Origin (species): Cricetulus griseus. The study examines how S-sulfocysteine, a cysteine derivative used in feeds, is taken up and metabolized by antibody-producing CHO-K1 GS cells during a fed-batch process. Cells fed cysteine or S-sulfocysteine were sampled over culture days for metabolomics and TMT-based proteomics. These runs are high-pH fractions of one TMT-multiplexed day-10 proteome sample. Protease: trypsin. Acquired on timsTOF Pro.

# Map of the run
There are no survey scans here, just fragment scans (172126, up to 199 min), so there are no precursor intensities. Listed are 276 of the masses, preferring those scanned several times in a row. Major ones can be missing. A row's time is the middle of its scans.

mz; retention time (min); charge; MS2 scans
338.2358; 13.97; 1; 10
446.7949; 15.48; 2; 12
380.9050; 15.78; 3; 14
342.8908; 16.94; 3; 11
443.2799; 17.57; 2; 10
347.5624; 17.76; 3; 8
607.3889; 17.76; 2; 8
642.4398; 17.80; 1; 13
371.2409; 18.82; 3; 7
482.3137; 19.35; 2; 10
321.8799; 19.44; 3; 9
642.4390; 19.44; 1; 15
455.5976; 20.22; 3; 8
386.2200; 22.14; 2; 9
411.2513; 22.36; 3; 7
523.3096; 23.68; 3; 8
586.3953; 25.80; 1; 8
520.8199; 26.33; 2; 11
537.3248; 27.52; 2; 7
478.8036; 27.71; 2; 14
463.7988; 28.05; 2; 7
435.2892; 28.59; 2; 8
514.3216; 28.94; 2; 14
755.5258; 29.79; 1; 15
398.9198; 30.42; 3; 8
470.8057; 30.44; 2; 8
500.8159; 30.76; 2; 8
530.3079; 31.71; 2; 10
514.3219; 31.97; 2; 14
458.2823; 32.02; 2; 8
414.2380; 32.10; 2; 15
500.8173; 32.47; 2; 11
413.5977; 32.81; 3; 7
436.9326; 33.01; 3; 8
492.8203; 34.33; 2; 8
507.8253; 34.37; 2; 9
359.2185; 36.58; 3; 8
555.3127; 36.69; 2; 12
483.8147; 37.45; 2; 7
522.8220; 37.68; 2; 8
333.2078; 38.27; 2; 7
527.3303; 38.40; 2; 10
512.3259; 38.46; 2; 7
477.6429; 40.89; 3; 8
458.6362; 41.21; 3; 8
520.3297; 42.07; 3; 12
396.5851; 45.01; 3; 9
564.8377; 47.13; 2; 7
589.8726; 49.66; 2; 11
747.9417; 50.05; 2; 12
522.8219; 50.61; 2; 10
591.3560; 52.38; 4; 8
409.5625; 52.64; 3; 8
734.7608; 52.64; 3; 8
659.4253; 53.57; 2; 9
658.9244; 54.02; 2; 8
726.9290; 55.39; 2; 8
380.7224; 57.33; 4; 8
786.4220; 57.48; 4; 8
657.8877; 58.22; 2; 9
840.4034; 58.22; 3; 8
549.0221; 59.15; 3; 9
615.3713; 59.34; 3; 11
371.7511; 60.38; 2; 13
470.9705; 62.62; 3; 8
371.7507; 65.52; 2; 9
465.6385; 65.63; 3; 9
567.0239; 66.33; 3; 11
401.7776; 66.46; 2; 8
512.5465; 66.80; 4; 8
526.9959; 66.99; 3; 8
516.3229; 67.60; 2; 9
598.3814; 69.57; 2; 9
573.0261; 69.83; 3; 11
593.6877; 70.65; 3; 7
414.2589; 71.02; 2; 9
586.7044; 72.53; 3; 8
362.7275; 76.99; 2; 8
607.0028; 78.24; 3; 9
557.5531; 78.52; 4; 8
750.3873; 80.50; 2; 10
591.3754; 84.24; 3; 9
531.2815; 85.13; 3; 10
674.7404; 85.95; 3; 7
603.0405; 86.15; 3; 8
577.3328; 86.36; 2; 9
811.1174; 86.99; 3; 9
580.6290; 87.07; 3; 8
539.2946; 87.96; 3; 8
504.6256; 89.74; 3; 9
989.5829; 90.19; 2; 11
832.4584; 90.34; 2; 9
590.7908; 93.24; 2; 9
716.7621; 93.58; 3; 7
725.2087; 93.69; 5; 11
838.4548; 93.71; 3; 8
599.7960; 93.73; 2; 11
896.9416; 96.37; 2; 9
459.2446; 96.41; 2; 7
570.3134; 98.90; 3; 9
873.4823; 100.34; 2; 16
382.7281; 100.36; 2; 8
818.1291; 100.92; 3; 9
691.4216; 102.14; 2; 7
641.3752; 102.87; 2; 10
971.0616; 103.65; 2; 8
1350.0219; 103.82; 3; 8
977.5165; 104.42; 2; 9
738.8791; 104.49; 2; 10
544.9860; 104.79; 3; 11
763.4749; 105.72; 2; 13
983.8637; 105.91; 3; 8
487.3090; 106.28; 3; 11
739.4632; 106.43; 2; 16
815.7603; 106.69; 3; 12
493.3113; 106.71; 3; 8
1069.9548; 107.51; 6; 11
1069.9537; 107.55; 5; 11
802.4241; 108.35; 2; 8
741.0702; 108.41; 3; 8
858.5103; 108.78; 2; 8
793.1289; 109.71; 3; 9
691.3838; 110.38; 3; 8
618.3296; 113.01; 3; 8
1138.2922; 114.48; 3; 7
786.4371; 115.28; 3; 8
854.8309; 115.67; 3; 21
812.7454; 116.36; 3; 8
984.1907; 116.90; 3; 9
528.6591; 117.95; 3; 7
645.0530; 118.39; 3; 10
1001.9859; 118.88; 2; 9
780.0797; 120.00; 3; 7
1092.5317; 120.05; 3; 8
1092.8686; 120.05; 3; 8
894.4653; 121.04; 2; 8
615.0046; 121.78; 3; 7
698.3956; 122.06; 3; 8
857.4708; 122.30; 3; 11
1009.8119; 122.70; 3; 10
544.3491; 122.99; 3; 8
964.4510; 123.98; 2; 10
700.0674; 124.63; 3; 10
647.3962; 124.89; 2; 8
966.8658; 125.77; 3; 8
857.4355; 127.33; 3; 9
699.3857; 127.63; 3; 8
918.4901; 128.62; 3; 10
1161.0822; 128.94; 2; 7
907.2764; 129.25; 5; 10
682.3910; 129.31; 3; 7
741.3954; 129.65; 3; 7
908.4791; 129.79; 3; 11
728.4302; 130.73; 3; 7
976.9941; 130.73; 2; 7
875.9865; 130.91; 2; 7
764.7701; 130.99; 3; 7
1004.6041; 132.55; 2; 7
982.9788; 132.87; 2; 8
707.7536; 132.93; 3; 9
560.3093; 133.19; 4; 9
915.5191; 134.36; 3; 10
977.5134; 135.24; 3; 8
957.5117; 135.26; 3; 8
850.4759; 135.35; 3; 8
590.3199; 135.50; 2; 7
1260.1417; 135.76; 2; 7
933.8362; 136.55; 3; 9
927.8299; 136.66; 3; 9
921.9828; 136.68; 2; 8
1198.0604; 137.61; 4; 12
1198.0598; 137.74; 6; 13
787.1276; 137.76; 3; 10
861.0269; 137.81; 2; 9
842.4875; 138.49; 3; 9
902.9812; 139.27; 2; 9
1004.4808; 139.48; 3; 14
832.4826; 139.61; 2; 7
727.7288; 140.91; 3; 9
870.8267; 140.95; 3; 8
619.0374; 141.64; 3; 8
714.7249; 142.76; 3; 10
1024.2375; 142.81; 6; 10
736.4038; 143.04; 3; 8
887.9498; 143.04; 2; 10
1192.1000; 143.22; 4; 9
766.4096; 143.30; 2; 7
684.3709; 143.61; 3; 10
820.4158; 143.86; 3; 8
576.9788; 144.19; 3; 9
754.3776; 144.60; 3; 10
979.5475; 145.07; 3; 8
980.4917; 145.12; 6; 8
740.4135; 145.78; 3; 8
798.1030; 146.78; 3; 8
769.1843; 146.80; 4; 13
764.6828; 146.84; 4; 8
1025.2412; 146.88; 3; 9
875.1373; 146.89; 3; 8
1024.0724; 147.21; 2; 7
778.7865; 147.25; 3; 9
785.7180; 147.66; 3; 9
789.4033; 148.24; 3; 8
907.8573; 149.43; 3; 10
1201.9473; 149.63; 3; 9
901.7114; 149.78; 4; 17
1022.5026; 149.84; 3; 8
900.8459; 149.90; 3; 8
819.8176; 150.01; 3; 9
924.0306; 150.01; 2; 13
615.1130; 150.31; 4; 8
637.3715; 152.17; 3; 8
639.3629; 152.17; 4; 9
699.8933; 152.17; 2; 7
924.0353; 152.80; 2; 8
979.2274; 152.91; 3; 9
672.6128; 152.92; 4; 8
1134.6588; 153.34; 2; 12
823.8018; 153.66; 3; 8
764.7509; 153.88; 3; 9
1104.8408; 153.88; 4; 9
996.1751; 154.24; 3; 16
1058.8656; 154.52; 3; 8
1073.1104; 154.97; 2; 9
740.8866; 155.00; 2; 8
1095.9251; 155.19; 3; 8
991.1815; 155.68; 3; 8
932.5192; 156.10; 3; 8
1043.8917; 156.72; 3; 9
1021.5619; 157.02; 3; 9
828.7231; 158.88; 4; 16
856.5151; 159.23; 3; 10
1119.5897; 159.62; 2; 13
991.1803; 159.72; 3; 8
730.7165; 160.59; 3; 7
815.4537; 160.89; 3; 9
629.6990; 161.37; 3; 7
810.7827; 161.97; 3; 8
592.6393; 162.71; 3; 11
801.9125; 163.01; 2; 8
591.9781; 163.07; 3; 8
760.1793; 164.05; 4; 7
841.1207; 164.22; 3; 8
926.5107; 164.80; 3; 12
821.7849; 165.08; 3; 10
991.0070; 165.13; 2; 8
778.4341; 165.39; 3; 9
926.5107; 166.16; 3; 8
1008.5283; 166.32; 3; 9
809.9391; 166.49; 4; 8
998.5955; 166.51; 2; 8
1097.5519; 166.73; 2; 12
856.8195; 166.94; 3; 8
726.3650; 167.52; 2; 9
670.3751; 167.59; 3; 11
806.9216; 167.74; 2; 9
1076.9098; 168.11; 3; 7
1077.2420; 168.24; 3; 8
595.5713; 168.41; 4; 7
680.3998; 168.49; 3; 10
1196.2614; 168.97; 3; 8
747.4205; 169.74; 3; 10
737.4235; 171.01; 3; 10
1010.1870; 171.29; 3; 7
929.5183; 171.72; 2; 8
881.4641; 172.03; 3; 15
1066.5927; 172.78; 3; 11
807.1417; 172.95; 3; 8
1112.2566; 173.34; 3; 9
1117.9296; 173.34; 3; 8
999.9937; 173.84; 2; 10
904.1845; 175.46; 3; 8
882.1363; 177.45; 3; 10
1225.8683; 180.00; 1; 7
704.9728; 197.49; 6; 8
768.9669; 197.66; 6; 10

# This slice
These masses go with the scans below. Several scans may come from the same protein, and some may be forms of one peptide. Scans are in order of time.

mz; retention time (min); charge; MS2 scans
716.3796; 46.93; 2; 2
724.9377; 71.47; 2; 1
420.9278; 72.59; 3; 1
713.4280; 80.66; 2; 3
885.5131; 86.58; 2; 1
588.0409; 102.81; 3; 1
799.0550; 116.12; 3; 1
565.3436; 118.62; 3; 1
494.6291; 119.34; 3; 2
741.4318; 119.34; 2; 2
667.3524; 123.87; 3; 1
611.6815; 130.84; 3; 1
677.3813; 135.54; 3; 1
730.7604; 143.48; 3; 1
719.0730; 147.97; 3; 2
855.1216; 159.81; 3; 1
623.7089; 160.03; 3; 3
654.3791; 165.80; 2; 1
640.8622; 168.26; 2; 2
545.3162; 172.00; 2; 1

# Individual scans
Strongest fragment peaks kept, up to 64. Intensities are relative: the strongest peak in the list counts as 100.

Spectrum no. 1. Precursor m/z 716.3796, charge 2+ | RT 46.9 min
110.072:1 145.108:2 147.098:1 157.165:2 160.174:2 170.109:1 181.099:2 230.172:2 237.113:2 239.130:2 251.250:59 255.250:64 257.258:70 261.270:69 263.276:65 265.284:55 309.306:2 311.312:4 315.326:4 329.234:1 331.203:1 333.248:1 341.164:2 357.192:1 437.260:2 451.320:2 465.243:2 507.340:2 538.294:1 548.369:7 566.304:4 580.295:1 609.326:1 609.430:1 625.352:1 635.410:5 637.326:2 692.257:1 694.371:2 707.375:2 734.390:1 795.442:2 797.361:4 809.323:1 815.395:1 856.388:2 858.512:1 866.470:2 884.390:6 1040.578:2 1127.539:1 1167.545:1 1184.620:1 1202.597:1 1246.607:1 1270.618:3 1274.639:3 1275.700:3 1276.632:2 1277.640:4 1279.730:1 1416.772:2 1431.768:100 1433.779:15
Best hit: (+304.21)-C(+57.02)TAC(+57.02)SPK(+304.21) 0.90
Protein: Ubiquitin-like modifier-activating enzyme ATG7 (LOC100754902, A0A8C2MDS4)
Peak labels: y1+ (451.320); b1+ (465.243); a2+ (538.294); y2+ (548.369); b2+ (566.304); a3+ (609.326); y3+ (635.410); b3+ (637.326); precursor-H2O++ (707.375); y4+ (795.442); b4+ (797.361); y5+ (866.470); b5+ (884.390)

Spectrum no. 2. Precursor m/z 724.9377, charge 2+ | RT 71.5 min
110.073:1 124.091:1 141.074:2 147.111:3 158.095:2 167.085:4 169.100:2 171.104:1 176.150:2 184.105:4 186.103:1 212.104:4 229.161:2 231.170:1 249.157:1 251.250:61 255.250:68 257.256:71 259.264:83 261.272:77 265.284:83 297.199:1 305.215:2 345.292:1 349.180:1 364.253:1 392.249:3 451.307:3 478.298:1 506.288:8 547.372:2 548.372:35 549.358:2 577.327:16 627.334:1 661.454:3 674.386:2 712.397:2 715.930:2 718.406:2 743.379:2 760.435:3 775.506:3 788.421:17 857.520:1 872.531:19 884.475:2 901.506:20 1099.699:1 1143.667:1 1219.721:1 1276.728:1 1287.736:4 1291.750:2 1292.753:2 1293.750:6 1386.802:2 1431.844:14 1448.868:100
Best hit: (+304.21)-SNAPNIPK(+304.21) 0.99
Protein: Oligosaccharyltransferase complex subunit (Ostc, A0A8C2LXK8)
Peak labels: tag ion (305.215); a1+ (364.253); b1+ (392.249); a2+ (478.298); b2+ (506.288); y2+ (548.372); b3+ (577.327); y3+ (661.454); b4+ (674.386); precursor-H2O++ (715.930); y4+ (775.506); b5+ (788.421); b6-NH3+ (884.475); b6+ (901.506); precursor+ (1448.868)

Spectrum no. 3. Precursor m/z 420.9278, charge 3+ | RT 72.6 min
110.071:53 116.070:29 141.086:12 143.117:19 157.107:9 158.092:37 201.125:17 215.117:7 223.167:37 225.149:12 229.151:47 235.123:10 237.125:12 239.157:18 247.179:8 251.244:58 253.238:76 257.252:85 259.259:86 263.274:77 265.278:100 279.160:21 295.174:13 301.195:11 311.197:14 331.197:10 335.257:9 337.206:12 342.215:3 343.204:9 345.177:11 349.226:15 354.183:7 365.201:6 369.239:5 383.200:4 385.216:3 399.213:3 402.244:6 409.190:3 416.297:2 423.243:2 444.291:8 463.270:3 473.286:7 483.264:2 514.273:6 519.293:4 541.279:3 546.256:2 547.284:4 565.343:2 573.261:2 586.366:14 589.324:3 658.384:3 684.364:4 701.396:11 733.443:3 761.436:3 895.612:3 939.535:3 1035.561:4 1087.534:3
Best hit: (+304.21)-RVDIAGLGR 0.85; another sequence or form 0.15
Protein: DEAH-box helicase 32 (putative) (A0A8C2MA27)
Peak labels: y1-H2O+ (157.107); y1-NH3+ (158.092); y2-NH3+ (215.117); y4-NH3+ (385.216); y4+ (402.244); y5+ (473.286); y6+ (586.366); b3-NH3+ (658.384); y7-NH3+ (684.364); y7+ (701.396)

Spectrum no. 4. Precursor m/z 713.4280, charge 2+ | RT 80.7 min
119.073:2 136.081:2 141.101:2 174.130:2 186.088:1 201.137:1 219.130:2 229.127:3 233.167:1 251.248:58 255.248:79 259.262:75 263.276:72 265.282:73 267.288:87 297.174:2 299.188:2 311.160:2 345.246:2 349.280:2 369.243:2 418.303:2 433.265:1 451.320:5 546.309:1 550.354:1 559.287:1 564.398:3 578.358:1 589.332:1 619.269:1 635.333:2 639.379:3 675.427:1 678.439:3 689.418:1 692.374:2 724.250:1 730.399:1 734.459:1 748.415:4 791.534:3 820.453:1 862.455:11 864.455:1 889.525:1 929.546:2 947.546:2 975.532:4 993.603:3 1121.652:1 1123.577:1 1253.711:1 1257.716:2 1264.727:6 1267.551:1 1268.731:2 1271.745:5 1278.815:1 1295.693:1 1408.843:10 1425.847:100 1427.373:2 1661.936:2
Best hit: (+304.21)-ENSLNIK(+304.21) 0.90
Protein: DEAH-box helicase 32 (putative) (A0A8C2MA27)
Peak labels: y1+ (451.320); y2+ (564.398); b3+ (635.333); y3+ (678.439); b4-H2O+ (730.399); b4+ (748.415); y4+ (791.534); b5+ (862.455); a6+ (947.546); b6+ (975.532); precursor+ (1425.847)

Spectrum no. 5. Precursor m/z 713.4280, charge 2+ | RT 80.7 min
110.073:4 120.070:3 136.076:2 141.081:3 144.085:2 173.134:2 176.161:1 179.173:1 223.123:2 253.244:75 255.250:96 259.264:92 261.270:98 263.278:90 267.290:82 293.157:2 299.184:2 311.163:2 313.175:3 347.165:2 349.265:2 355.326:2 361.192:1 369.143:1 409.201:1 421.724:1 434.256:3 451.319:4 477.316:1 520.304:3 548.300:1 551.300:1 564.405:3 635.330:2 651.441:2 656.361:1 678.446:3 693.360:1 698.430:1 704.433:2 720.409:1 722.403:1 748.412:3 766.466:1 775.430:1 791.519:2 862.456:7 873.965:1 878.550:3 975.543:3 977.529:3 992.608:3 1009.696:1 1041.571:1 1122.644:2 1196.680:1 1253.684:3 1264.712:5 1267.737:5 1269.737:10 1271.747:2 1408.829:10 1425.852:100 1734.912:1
The same precursor as scan 4 and at about the same time. Recurring here: scan 4's b3+, b4+, b5+, b6+, y1+, y2+, y3+ and y4+.
Best hit: (+304.21)-ENSLNIK(+304.21) 0.90
Protein: DEAH-box helicase 32 (putative) (A0A8C2MA27)
Peak labels: b1+ (434.256); y1+ (451.319); a2+ (520.304); b2+ (548.300); y2+ (564.405); b3+ (635.330); y3+ (678.446); precursor-H2O++ (704.433); b4+ (748.412); y4+ (791.519); b5+ (862.456); y5+ (878.550); b6+ (975.543); y6+ (992.608); precursor+ (1425.852)

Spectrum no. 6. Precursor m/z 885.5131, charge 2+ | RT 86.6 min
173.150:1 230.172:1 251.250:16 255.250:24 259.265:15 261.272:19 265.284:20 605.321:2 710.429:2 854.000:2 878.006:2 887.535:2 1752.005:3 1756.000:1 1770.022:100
Best hit: (+304.21)-QGDITQLSTAK(+304.21) 0.60; another sequence or form 0.40
Protein: Putative tRNA (cytidine(32)/guanosine(34)-2'-O)-methyltransferase (FTSJ1, A0A061I111), if the peptide is right
Peak labels: b3+ (605.321); y4+ (710.429); precursor+ (1770.022)

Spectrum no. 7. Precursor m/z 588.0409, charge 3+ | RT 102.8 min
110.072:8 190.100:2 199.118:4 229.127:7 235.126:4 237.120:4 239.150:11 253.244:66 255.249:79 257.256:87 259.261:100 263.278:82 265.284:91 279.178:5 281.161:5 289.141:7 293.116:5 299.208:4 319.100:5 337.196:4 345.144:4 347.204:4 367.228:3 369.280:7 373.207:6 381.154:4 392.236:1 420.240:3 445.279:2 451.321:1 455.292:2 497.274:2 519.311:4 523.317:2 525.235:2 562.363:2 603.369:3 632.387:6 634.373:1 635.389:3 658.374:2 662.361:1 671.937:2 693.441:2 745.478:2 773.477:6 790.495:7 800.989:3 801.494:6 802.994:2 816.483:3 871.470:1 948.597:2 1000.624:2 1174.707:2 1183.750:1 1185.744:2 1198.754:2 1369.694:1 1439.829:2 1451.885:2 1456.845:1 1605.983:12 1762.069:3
Best hit: (+304.21)-DVLLARPELK(+304.21) 0.90
Protein: DEAH-box helicase 32 (putative) (A0A8C2MA27)
Peak labels: b1+ (420.240); y1+ (451.321); b2+ (519.311); b3+ (632.387); y9++ (671.937); y3+ (693.441); b4+ (745.478); y4-NH3+ (773.477); y4+ (790.495); y6-NH3+ (1000.624)

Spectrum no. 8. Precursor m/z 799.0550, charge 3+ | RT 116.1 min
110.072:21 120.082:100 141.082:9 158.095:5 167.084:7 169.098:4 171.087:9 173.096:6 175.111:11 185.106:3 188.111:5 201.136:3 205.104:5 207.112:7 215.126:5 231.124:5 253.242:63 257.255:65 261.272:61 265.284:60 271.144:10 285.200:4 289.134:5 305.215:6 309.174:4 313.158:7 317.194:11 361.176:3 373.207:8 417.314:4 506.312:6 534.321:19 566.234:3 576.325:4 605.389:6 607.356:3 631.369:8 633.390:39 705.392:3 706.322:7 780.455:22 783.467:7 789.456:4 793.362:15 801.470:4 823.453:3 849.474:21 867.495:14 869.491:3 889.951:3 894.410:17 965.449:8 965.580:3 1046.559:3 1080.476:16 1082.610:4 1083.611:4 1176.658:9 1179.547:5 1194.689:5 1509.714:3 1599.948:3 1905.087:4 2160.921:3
Best hit: (+304.21)-TQVFSFSDVDATSGTNMQR 0.99
Protein: FAST kinase domain-containing protein 2 (Fastkd2, G3HDK4)
Peak labels: immonium F (120.082); y1-NH3+ (158.095); tag ion (305.215); b2+ (534.321); a3+ (605.389); b3+ (633.390); b4+ (780.455); y7+ (793.362); b5-H2O+ (849.474); b5+ (867.495); y8+ (894.410); y9+ (965.449); y10+ (1080.476); y11+ (1179.547)

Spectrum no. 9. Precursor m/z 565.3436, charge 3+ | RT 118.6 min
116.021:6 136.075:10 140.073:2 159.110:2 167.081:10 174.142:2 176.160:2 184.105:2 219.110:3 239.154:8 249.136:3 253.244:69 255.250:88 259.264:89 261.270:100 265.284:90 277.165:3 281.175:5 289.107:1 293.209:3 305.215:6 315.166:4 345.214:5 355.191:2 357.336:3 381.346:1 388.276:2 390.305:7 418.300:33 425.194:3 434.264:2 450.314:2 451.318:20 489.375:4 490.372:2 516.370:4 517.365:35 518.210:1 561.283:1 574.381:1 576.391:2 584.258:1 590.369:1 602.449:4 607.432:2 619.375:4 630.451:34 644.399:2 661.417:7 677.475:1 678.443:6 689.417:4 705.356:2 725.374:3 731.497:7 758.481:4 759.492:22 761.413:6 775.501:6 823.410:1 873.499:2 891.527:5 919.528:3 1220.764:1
Best hit: (+304.21)-LVLEC(+57.02)PNLK(+304.21) 0.99
Protein: Oligosaccharyltransferase complex subunit (Ostc, A0A8C2LXK8)
Peak labels: tag ion (305.215); a1+ (390.305); b1+ (418.300); y1+ (451.318); a2+ (489.375); b2+ (517.365); a3+ (602.449); b3+ (630.451); y3-NH3+ (661.417); y3+ (678.443); a4+ (731.497); y4-NH3+ (758.481); b4+ (759.492); y4+ (775.501); a5+ (891.527); b5+ (919.528)

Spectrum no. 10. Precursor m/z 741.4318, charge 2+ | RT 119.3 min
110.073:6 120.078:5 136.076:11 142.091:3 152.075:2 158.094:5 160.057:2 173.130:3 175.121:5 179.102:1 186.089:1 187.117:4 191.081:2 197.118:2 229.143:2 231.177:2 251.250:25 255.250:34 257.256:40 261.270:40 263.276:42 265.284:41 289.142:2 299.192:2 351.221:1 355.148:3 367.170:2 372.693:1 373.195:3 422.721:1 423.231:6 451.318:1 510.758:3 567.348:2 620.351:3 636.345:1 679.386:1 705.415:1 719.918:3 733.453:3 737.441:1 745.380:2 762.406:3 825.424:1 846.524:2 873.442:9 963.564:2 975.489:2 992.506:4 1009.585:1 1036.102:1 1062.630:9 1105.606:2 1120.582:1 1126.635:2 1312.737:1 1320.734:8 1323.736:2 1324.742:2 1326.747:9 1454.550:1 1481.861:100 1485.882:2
Best hit: (+304.21)-DVTLLYGQLR 0.90
Protein: Putative tRNA (cytidine(32)/guanosine(34)-2'-O)-methyltransferase (FTSJ1, A0A061I111)
Peak labels: immonium Y (136.076); y1-NH3+ (158.094); y1+ (175.121); b3+ (620.351); y5+ (636.345); b4+ (733.453); b5+ (846.524); y8+ (963.564); b6+ (1009.585); y9+ (1062.630); precursor+ (1481.861)

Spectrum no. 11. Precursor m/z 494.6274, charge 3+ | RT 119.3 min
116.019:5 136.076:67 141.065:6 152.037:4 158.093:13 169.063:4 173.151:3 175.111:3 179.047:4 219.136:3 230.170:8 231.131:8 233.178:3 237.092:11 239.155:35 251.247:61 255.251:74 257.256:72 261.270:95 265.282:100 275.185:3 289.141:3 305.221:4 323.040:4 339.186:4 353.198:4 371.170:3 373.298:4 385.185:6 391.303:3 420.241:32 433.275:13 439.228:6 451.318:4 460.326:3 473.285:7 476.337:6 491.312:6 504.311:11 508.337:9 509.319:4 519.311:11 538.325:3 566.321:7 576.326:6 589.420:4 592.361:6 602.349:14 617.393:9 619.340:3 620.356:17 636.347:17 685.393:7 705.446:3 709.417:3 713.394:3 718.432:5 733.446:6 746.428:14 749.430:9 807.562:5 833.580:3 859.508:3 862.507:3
The same neutral mass as scan 10, in a different charge state and at about the same time. The peaks in common include scan 10's b3+, b4+ and y5+.
Best hit: (+304.21)-DVTLLYGQLR 0.99
Protein: Putative tRNA (cytidine(32)/guanosine(34)-2'-O)-methyltransferase (FTSJ1, A0A061I111)
Peak labels: immonium Y (136.076); y1-NH3+ (158.093); b1+ (420.241); y4+ (473.285); a2+ (491.312); b2+ (519.311); a3+ (592.361); b3-H2O+ (602.349); b3+ (620.356); y5+ (636.347); a4+ (705.446); b4+ (733.446); y6+ (749.430); y7+ (862.507)

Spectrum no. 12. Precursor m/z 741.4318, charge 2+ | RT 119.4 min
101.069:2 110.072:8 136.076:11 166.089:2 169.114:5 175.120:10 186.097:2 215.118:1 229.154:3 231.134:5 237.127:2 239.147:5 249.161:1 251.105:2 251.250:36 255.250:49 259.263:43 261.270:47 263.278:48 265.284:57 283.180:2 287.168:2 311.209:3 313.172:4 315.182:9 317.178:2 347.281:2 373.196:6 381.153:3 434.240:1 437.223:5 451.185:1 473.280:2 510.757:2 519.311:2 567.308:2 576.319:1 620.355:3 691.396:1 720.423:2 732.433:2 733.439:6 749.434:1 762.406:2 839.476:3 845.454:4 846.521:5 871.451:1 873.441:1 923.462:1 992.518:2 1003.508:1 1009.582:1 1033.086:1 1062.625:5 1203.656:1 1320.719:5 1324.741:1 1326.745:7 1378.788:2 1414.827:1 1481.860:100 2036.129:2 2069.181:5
The same precursor as scan 10 and at about the same time. Recurring here: scan 10's b3+, b4+, b5+, b6+, y1+ and y9+.
Best hit: (+304.21)-DVTLLYGQLR 0.90
Protein: Putative tRNA (cytidine(32)/guanosine(34)-2'-O)-methyltransferase (FTSJ1, A0A061I111)
Peak labels: immonium Q (101.069); immonium Y (136.076); y1+ (175.120); y4+ (473.280); b2+ (519.311); b3+ (620.355); precursor-H2O++ (732.433); b4+ (733.439); y6+ (749.434); b5+ (846.521); b6+ (1009.582); y9+ (1062.625); precursor+ (1481.860)

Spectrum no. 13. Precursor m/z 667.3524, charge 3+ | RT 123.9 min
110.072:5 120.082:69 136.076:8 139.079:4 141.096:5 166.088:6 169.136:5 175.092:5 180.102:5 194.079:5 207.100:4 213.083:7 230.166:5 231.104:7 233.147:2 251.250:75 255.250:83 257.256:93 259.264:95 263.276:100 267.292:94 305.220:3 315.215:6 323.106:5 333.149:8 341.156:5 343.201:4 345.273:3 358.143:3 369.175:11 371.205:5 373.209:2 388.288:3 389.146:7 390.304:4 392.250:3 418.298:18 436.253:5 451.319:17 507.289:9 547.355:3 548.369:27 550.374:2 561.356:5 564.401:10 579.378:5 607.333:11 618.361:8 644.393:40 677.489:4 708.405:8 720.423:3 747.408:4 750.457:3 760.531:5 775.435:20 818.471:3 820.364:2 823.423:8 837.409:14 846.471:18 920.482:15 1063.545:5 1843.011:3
Best hit: (+304.21)-LPEMAFSPDC(+57.02)PK(+304.21) 0.99
Protein: Ubiquitin-like modifier-activating enzyme ATG7 (LOC100754902, A0A8C2MDS4)
Peak labels: immonium F (120.082); int PEM (358.143); a1+ (390.304); b1+ (418.298); y1+ (451.319); y2+ (548.369); b3+ (644.393); y3+ (708.405); b4+ (775.435); a5+ (818.471); y4+ (823.423); b5+ (846.471); y5+ (920.482)

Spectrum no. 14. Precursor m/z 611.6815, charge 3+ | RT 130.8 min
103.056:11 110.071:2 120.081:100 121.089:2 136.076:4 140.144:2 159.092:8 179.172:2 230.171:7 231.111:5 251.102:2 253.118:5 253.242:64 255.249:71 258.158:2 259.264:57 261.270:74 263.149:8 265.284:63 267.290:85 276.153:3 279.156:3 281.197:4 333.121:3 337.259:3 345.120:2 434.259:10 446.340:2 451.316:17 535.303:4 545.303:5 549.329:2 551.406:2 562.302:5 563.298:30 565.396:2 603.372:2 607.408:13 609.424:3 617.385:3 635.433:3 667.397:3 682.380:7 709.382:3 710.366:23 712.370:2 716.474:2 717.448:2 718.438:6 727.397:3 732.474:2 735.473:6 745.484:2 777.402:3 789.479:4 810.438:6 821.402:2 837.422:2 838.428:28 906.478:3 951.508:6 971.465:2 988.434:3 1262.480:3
Best hit: (+304.21)-EEFQLFQGVK(+304.21) 0.99
Protein: Putative tRNA (cytidine(32)/guanosine(34)-2'-O)-methyltransferase (FTSJ1, A0A061I111)
Peak labels: immonium F (120.081); b1+ (434.259); y1+ (451.316); a2+ (535.303); b2+ (563.298); y3+ (607.408); a3+ (682.380); b3+ (710.366); y4-NH3+ (718.438); y4+ (735.473); b4-NH3+ (821.402); b4+ (838.428); b5+ (951.508)

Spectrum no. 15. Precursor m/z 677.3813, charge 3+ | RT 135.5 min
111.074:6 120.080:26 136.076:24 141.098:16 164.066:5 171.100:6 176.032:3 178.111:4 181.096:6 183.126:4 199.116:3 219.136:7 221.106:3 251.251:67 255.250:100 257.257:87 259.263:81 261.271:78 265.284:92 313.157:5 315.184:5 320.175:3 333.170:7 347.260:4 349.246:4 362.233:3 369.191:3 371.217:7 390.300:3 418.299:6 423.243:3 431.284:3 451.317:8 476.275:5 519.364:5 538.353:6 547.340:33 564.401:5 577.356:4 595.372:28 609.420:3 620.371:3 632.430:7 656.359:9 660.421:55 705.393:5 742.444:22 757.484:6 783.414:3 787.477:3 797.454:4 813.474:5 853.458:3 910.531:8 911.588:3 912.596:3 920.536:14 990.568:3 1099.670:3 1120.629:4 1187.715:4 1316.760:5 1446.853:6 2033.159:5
Best hit: (+304.21)-IELPYAEPAFGSK(+304.21) 0.90
Protein: DEAH-box helicase 32 (putative) (A0A8C2MA27)
Peak labels: immonium F (120.080); immonium Y (136.076); a1+ (390.300); b1+ (418.299); y1+ (451.317); y2+ (538.353); b2+ (547.340); y3-H2O+ (577.356); y3+ (595.372); a3+ (632.430); b3+ (660.421); y4+ (742.444); b4+ (757.484); y5+ (813.474); y6+ (910.531); b5+ (920.536); b7+ (1120.629)

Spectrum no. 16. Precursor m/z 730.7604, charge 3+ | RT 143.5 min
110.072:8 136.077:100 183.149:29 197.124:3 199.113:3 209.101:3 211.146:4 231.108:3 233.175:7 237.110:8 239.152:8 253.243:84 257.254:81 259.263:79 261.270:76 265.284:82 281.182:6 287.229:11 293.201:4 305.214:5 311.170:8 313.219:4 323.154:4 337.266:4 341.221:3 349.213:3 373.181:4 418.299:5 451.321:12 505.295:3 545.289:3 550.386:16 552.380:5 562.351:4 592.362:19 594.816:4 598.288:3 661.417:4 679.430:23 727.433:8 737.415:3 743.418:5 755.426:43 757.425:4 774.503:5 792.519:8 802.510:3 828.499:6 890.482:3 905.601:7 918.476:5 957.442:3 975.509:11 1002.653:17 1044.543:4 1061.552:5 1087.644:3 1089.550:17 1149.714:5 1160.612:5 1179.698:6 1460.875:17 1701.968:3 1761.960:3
Best hit: (+304.21)-LSSYYGNVPLIEVK(+304.21) 0.99
Protein: DEAH-box helicase 32 (putative) (A0A8C2MA27)
Peak labels: immonium Y (136.077); tag ion (305.214); int NVP (311.170); b1+ (418.299); y1+ (451.321); y2+ (550.386); b3+ (592.362); y3-H2O+ (661.417); y3+ (679.430); a4+ (727.433); b4-H2O+ (737.415); b4+ (755.426); y4-H2O+ (774.503); y4+ (792.519); y5+ (905.601); b6+ (975.509); y6+ (1002.653); a7+ (1061.552); b7+ (1089.550)

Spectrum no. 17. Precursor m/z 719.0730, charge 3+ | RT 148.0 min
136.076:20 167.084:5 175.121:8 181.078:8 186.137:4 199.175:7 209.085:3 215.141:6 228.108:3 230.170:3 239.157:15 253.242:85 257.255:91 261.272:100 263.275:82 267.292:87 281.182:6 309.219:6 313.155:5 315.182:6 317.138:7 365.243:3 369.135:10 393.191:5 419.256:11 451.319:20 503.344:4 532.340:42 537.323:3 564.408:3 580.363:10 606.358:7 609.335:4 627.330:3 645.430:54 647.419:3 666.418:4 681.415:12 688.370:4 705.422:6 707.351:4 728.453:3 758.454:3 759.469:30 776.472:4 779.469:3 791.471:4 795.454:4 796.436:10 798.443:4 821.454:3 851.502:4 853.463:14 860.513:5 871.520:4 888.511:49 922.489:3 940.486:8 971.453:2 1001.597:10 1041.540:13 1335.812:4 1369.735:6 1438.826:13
Best hit: (+304.21)-NIINELLTSGDTEK(+304.21) 0.99
Protein: FAST kinase domain-containing protein 2 (Fastkd2, G3HDK4)
Peak labels: b1+ (419.256); y1+ (451.319); b2+ (532.340); y2+ (580.363); b3+ (645.430); y3+ (681.415); b4+ (759.469); y4+ (796.436); y5+ (853.463); a5+ (860.513); b5+ (888.511); y6-H2O+ (922.489); y6+ (940.486); b6+ (1001.597); y7+ (1041.540)

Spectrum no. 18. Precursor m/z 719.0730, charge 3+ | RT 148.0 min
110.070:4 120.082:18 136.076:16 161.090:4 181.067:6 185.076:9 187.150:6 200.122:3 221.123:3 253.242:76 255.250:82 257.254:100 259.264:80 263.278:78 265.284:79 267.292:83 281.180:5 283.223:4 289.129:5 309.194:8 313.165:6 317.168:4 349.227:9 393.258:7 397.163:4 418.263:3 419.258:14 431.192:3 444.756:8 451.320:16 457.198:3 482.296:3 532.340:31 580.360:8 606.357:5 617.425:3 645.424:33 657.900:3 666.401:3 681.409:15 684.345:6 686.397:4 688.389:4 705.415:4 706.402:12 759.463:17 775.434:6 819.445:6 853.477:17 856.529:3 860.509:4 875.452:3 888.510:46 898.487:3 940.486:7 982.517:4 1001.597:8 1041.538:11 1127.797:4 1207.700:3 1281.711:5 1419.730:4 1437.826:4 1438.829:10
Same precursor as scan 17 and at about the same time. Shared peaks include scan 17's b4+, b5+, b6+, y1+, y2+, y3+, y6+ and y7+.
Best hit: (+304.21)-NIINELLTSGDTEK(+304.21) 0.99
Protein: FAST kinase domain-containing protein 2 (Fastkd2, G3HDK4)
Peak labels: b1+ (419.258); y1+ (451.320); b2+ (532.340); y2+ (580.360); a3+ (617.425); b3+ (645.424); y3+ (681.409); b4+ (759.463); a5+ (860.509); b5+ (888.510); y6+ (940.486); b6+ (1001.597); y7+ (1041.538)

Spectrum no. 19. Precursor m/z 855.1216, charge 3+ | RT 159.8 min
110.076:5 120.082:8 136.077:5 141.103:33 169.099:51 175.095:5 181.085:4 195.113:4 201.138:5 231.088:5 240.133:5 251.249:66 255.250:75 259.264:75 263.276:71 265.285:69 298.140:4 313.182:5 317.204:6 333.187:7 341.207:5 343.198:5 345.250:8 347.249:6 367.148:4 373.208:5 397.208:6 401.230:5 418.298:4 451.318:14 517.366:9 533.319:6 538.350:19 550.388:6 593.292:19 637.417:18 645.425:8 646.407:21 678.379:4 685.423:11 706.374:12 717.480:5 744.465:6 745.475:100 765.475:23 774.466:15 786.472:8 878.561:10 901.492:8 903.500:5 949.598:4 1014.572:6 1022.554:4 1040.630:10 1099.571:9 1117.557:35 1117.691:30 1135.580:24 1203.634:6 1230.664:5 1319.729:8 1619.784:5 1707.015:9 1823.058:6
Best hit: (+304.21)-LVQEC(+57.02)NSLSDVLDTFSK(+304.21) 0.99
Protein: FAST kinase domain-containing protein 2 (Fastkd2, G3HDK4)
Peak labels: immonium F (120.082); b1+ (418.298); y1+ (451.318); b2+ (517.366); y2+ (538.350); b3+ (645.425); y3+ (685.423); b4+ (774.466); y4+ (786.472); y5+ (901.492); y6+ (1014.572); b7-H2O+ (1117.557); b7+ (1135.580)

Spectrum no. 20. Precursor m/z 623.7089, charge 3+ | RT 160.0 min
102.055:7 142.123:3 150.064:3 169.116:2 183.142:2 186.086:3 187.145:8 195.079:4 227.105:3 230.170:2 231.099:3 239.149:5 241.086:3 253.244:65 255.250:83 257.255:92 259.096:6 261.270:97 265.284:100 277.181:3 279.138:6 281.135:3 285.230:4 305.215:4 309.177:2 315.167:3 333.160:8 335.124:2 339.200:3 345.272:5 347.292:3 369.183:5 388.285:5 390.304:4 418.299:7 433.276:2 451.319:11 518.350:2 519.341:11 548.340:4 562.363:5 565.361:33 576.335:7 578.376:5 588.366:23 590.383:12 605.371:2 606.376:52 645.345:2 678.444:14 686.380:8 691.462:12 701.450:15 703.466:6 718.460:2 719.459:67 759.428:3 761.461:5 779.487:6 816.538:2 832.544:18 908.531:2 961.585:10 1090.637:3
Best hit: (+304.21)-LTSLLEETLNK(+304.21) 0.99
Protein: Nuclear receptor-binding protein (Nrbp1, G3GXU2)
Peak labels: immonium E (102.055); tag ion (305.215); a1+ (390.304); b1+ (418.299); y1+ (451.319); b2+ (519.341); y2-NH3+ (548.340); y2+ (565.361); a3+ (578.376); b3-H2O+ (588.366); b3+ (606.376); y3+ (678.444); a4+ (691.462); b4-H2O+ (701.450); b4+ (719.459); y4+ (779.487); b5+ (832.544); y5+ (908.531); b6+ (961.585); b7+ (1090.637)

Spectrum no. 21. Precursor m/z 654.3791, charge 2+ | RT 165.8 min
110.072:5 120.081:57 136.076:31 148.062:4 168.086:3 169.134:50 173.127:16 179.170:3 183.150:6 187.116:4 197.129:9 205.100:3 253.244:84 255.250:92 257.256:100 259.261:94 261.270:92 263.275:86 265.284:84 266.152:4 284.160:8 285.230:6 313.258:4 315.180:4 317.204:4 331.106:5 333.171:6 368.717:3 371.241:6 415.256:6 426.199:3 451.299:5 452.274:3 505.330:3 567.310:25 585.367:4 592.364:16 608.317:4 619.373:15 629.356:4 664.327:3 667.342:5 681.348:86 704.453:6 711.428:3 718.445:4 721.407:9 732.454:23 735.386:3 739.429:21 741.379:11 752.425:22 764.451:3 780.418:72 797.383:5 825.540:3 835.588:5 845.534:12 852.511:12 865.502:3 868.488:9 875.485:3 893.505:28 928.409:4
Best hit: (+304.21)-FDNVLPVSL 0.95
Protein: Ubiquitin-like modifier-activating enzyme ATG7 (LOC100754902, A0A8C2MDS4)
Peak labels: immonium F (120.081); int PVS (284.160); y4+ (415.256); b1+ (452.274); b2+ (567.310); b3-NH3+ (664.327); b3+ (681.348); a4+ (752.425); b4+ (780.418); b5-H2O+ (875.485); b5+ (893.505)

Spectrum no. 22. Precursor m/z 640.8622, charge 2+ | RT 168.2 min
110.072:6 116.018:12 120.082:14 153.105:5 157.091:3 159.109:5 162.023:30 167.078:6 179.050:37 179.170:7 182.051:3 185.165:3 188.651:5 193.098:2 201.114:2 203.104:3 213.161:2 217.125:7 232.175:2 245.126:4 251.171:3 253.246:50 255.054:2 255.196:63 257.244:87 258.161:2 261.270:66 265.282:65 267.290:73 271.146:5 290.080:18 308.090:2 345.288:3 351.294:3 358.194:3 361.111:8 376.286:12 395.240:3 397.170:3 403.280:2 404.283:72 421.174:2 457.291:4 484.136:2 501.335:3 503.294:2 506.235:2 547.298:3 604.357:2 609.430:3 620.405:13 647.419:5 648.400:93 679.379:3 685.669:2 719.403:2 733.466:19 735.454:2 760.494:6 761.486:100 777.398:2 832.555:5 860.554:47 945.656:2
Best hit: (+304.21)-VPFLVLEC(+57.02) 0.99
Protein: Oligosaccharyltransferase complex subunit (Ostc, A0A8C2LXK8)
Peak labels: immonium F (120.082); y1+ (179.050); int LV-CO (185.165); int LV (213.161); int PF (245.126); y2-H2O+ (290.080); y2+ (308.090); a1+ (376.286); b1+ (404.283); y3+ (421.174); b2+ (501.335); a3+ (620.405); b3+ (648.400); b4+ (761.486); a5+ (832.555); b5+ (860.554)

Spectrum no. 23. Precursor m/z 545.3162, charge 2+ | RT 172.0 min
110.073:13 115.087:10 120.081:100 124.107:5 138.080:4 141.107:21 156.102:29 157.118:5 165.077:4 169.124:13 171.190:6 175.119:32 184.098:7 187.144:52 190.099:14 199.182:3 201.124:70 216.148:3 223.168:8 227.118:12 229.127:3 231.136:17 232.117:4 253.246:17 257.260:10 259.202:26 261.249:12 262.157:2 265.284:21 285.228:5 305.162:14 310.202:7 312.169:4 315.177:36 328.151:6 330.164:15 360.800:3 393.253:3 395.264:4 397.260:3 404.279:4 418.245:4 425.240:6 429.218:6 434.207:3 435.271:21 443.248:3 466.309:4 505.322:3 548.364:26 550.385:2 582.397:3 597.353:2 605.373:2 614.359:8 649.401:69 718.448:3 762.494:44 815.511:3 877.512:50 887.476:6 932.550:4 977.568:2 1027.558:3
Best hit: (+42.01)-AVDITLLFR 0.99
Protein: Syntaxin-18 (Stx18, G3GWE3)
Peak labels: immonium F (120.081); y1+ (175.119); y2-NH3+ (305.162); b3+ (328.151); int DIT (330.164); y3-NH3+ (418.245); y3+ (435.271); int DITL (443.248); y4+ (548.364); y5+ (649.401); y6+ (762.494); y7+ (877.512)

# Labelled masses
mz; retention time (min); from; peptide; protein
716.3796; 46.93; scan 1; (+304.21)-C(+57.02)TAC(+57.02)SPK(+304.21); Ubiquitin-like modifier-activating enzyme ATG7 (A0A8C2MDS4)
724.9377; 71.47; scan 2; (+304.21)-SNAPNIPK(+304.21); Ostc
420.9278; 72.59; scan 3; (+304.21)-RVDIAGLGR; DEAH-box helicase 32 (putative) (A0A8C2MA27)
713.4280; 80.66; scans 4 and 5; (+304.21)-ENSLNIK(+304.21); DEAH-box helicase 32 (putative) (A0A8C2MA27)
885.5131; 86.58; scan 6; (+304.21)-QGDITQLSTAK(+304.21) (uncertain); FTSJ1, if the peptide is right
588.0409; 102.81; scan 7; (+304.21)-DVLLARPELK(+304.21); DEAH-box helicase 32 (putative) (A0A8C2MA27)
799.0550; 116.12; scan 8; (+304.21)-TQVFSFSDVDATSGTNMQR; Fastkd2
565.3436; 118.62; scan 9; (+304.21)-LVLEC(+57.02)PNLK(+304.21); Ostc
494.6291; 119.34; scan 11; (+304.21)-DVTLLYGQLR; FTSJ1
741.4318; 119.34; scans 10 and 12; (+304.21)-DVTLLYGQLR; FTSJ1
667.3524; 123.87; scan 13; (+304.21)-LPEMAFSPDC(+57.02)PK(+304.21); Ubiquitin-like modifier-activating enzyme ATG7 (A0A8C2MDS4)
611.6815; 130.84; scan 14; (+304.21)-EEFQLFQGVK(+304.21); FTSJ1
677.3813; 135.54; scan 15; (+304.21)-IELPYAEPAFGSK(+304.21); DEAH-box helicase 32 (putative) (A0A8C2MA27)
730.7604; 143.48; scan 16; (+304.21)-LSSYYGNVPLIEVK(+304.21); DEAH-box helicase 32 (putative) (A0A8C2MA27)
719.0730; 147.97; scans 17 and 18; (+304.21)-NIINELLTSGDTEK(+304.21); Fastkd2
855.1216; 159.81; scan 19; (+304.21)-LVQEC(+57.02)NSLSDVLDTFSK(+304.21); Fastkd2
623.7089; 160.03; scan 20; (+304.21)-LTSLLEETLNK(+304.21); Nrbp1
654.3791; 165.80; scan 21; (+304.21)-FDNVLPVSL; Ubiquitin-like modifier-activating enzyme ATG7 (A0A8C2MDS4)
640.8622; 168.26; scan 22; (+304.21)-VPFLVLEC(+57.02); Ostc
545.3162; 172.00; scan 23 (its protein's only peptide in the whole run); (+42.01)-AVDITLLFR; Stx18 (rests on one peptide)

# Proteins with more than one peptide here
- Scans 1, 13 and 21: 3 peptides of Ubiquitin-like modifier-activating enzyme ATG7 (LOC100754902, A0A8C2MDS4). These scans cover residues 326-337, 669-677 and 682-688 of its 739 residues.
- Scans 2, 9 and 22: 3 peptides of Oligosaccharyltransferase complex subunit (Ostc, A0A8C2LXK8). These scans cover residues 7-18 and 107-114 of its 149 residues.
- Scans 3, 4, 5, 7, 15 and 16: 5 peptides of DEAH-box helicase 32 (putative) (A0A8C2MA27). These scans cover residues 210-219, 232-245, 443-451 and 606-625 of its 751 residues.
- Scans 8, 17, 18 and 19: 3 peptides of FAST kinase domain-containing protein 2 (Fastkd2, G3HDK4). These scans cover residues 143-159, 506-519 and 597-615 of its 688 residues.
- Scans 10, 11, 12 and 14: 2 peptides of Putative tRNA (cytidine(32)/guanosine(34)-2'-O)-methyltransferase (FTSJ1, A0A061I111). These scans cover residues 126-135 and 254-263 of its 422 residues. Scan 6 may belong here too.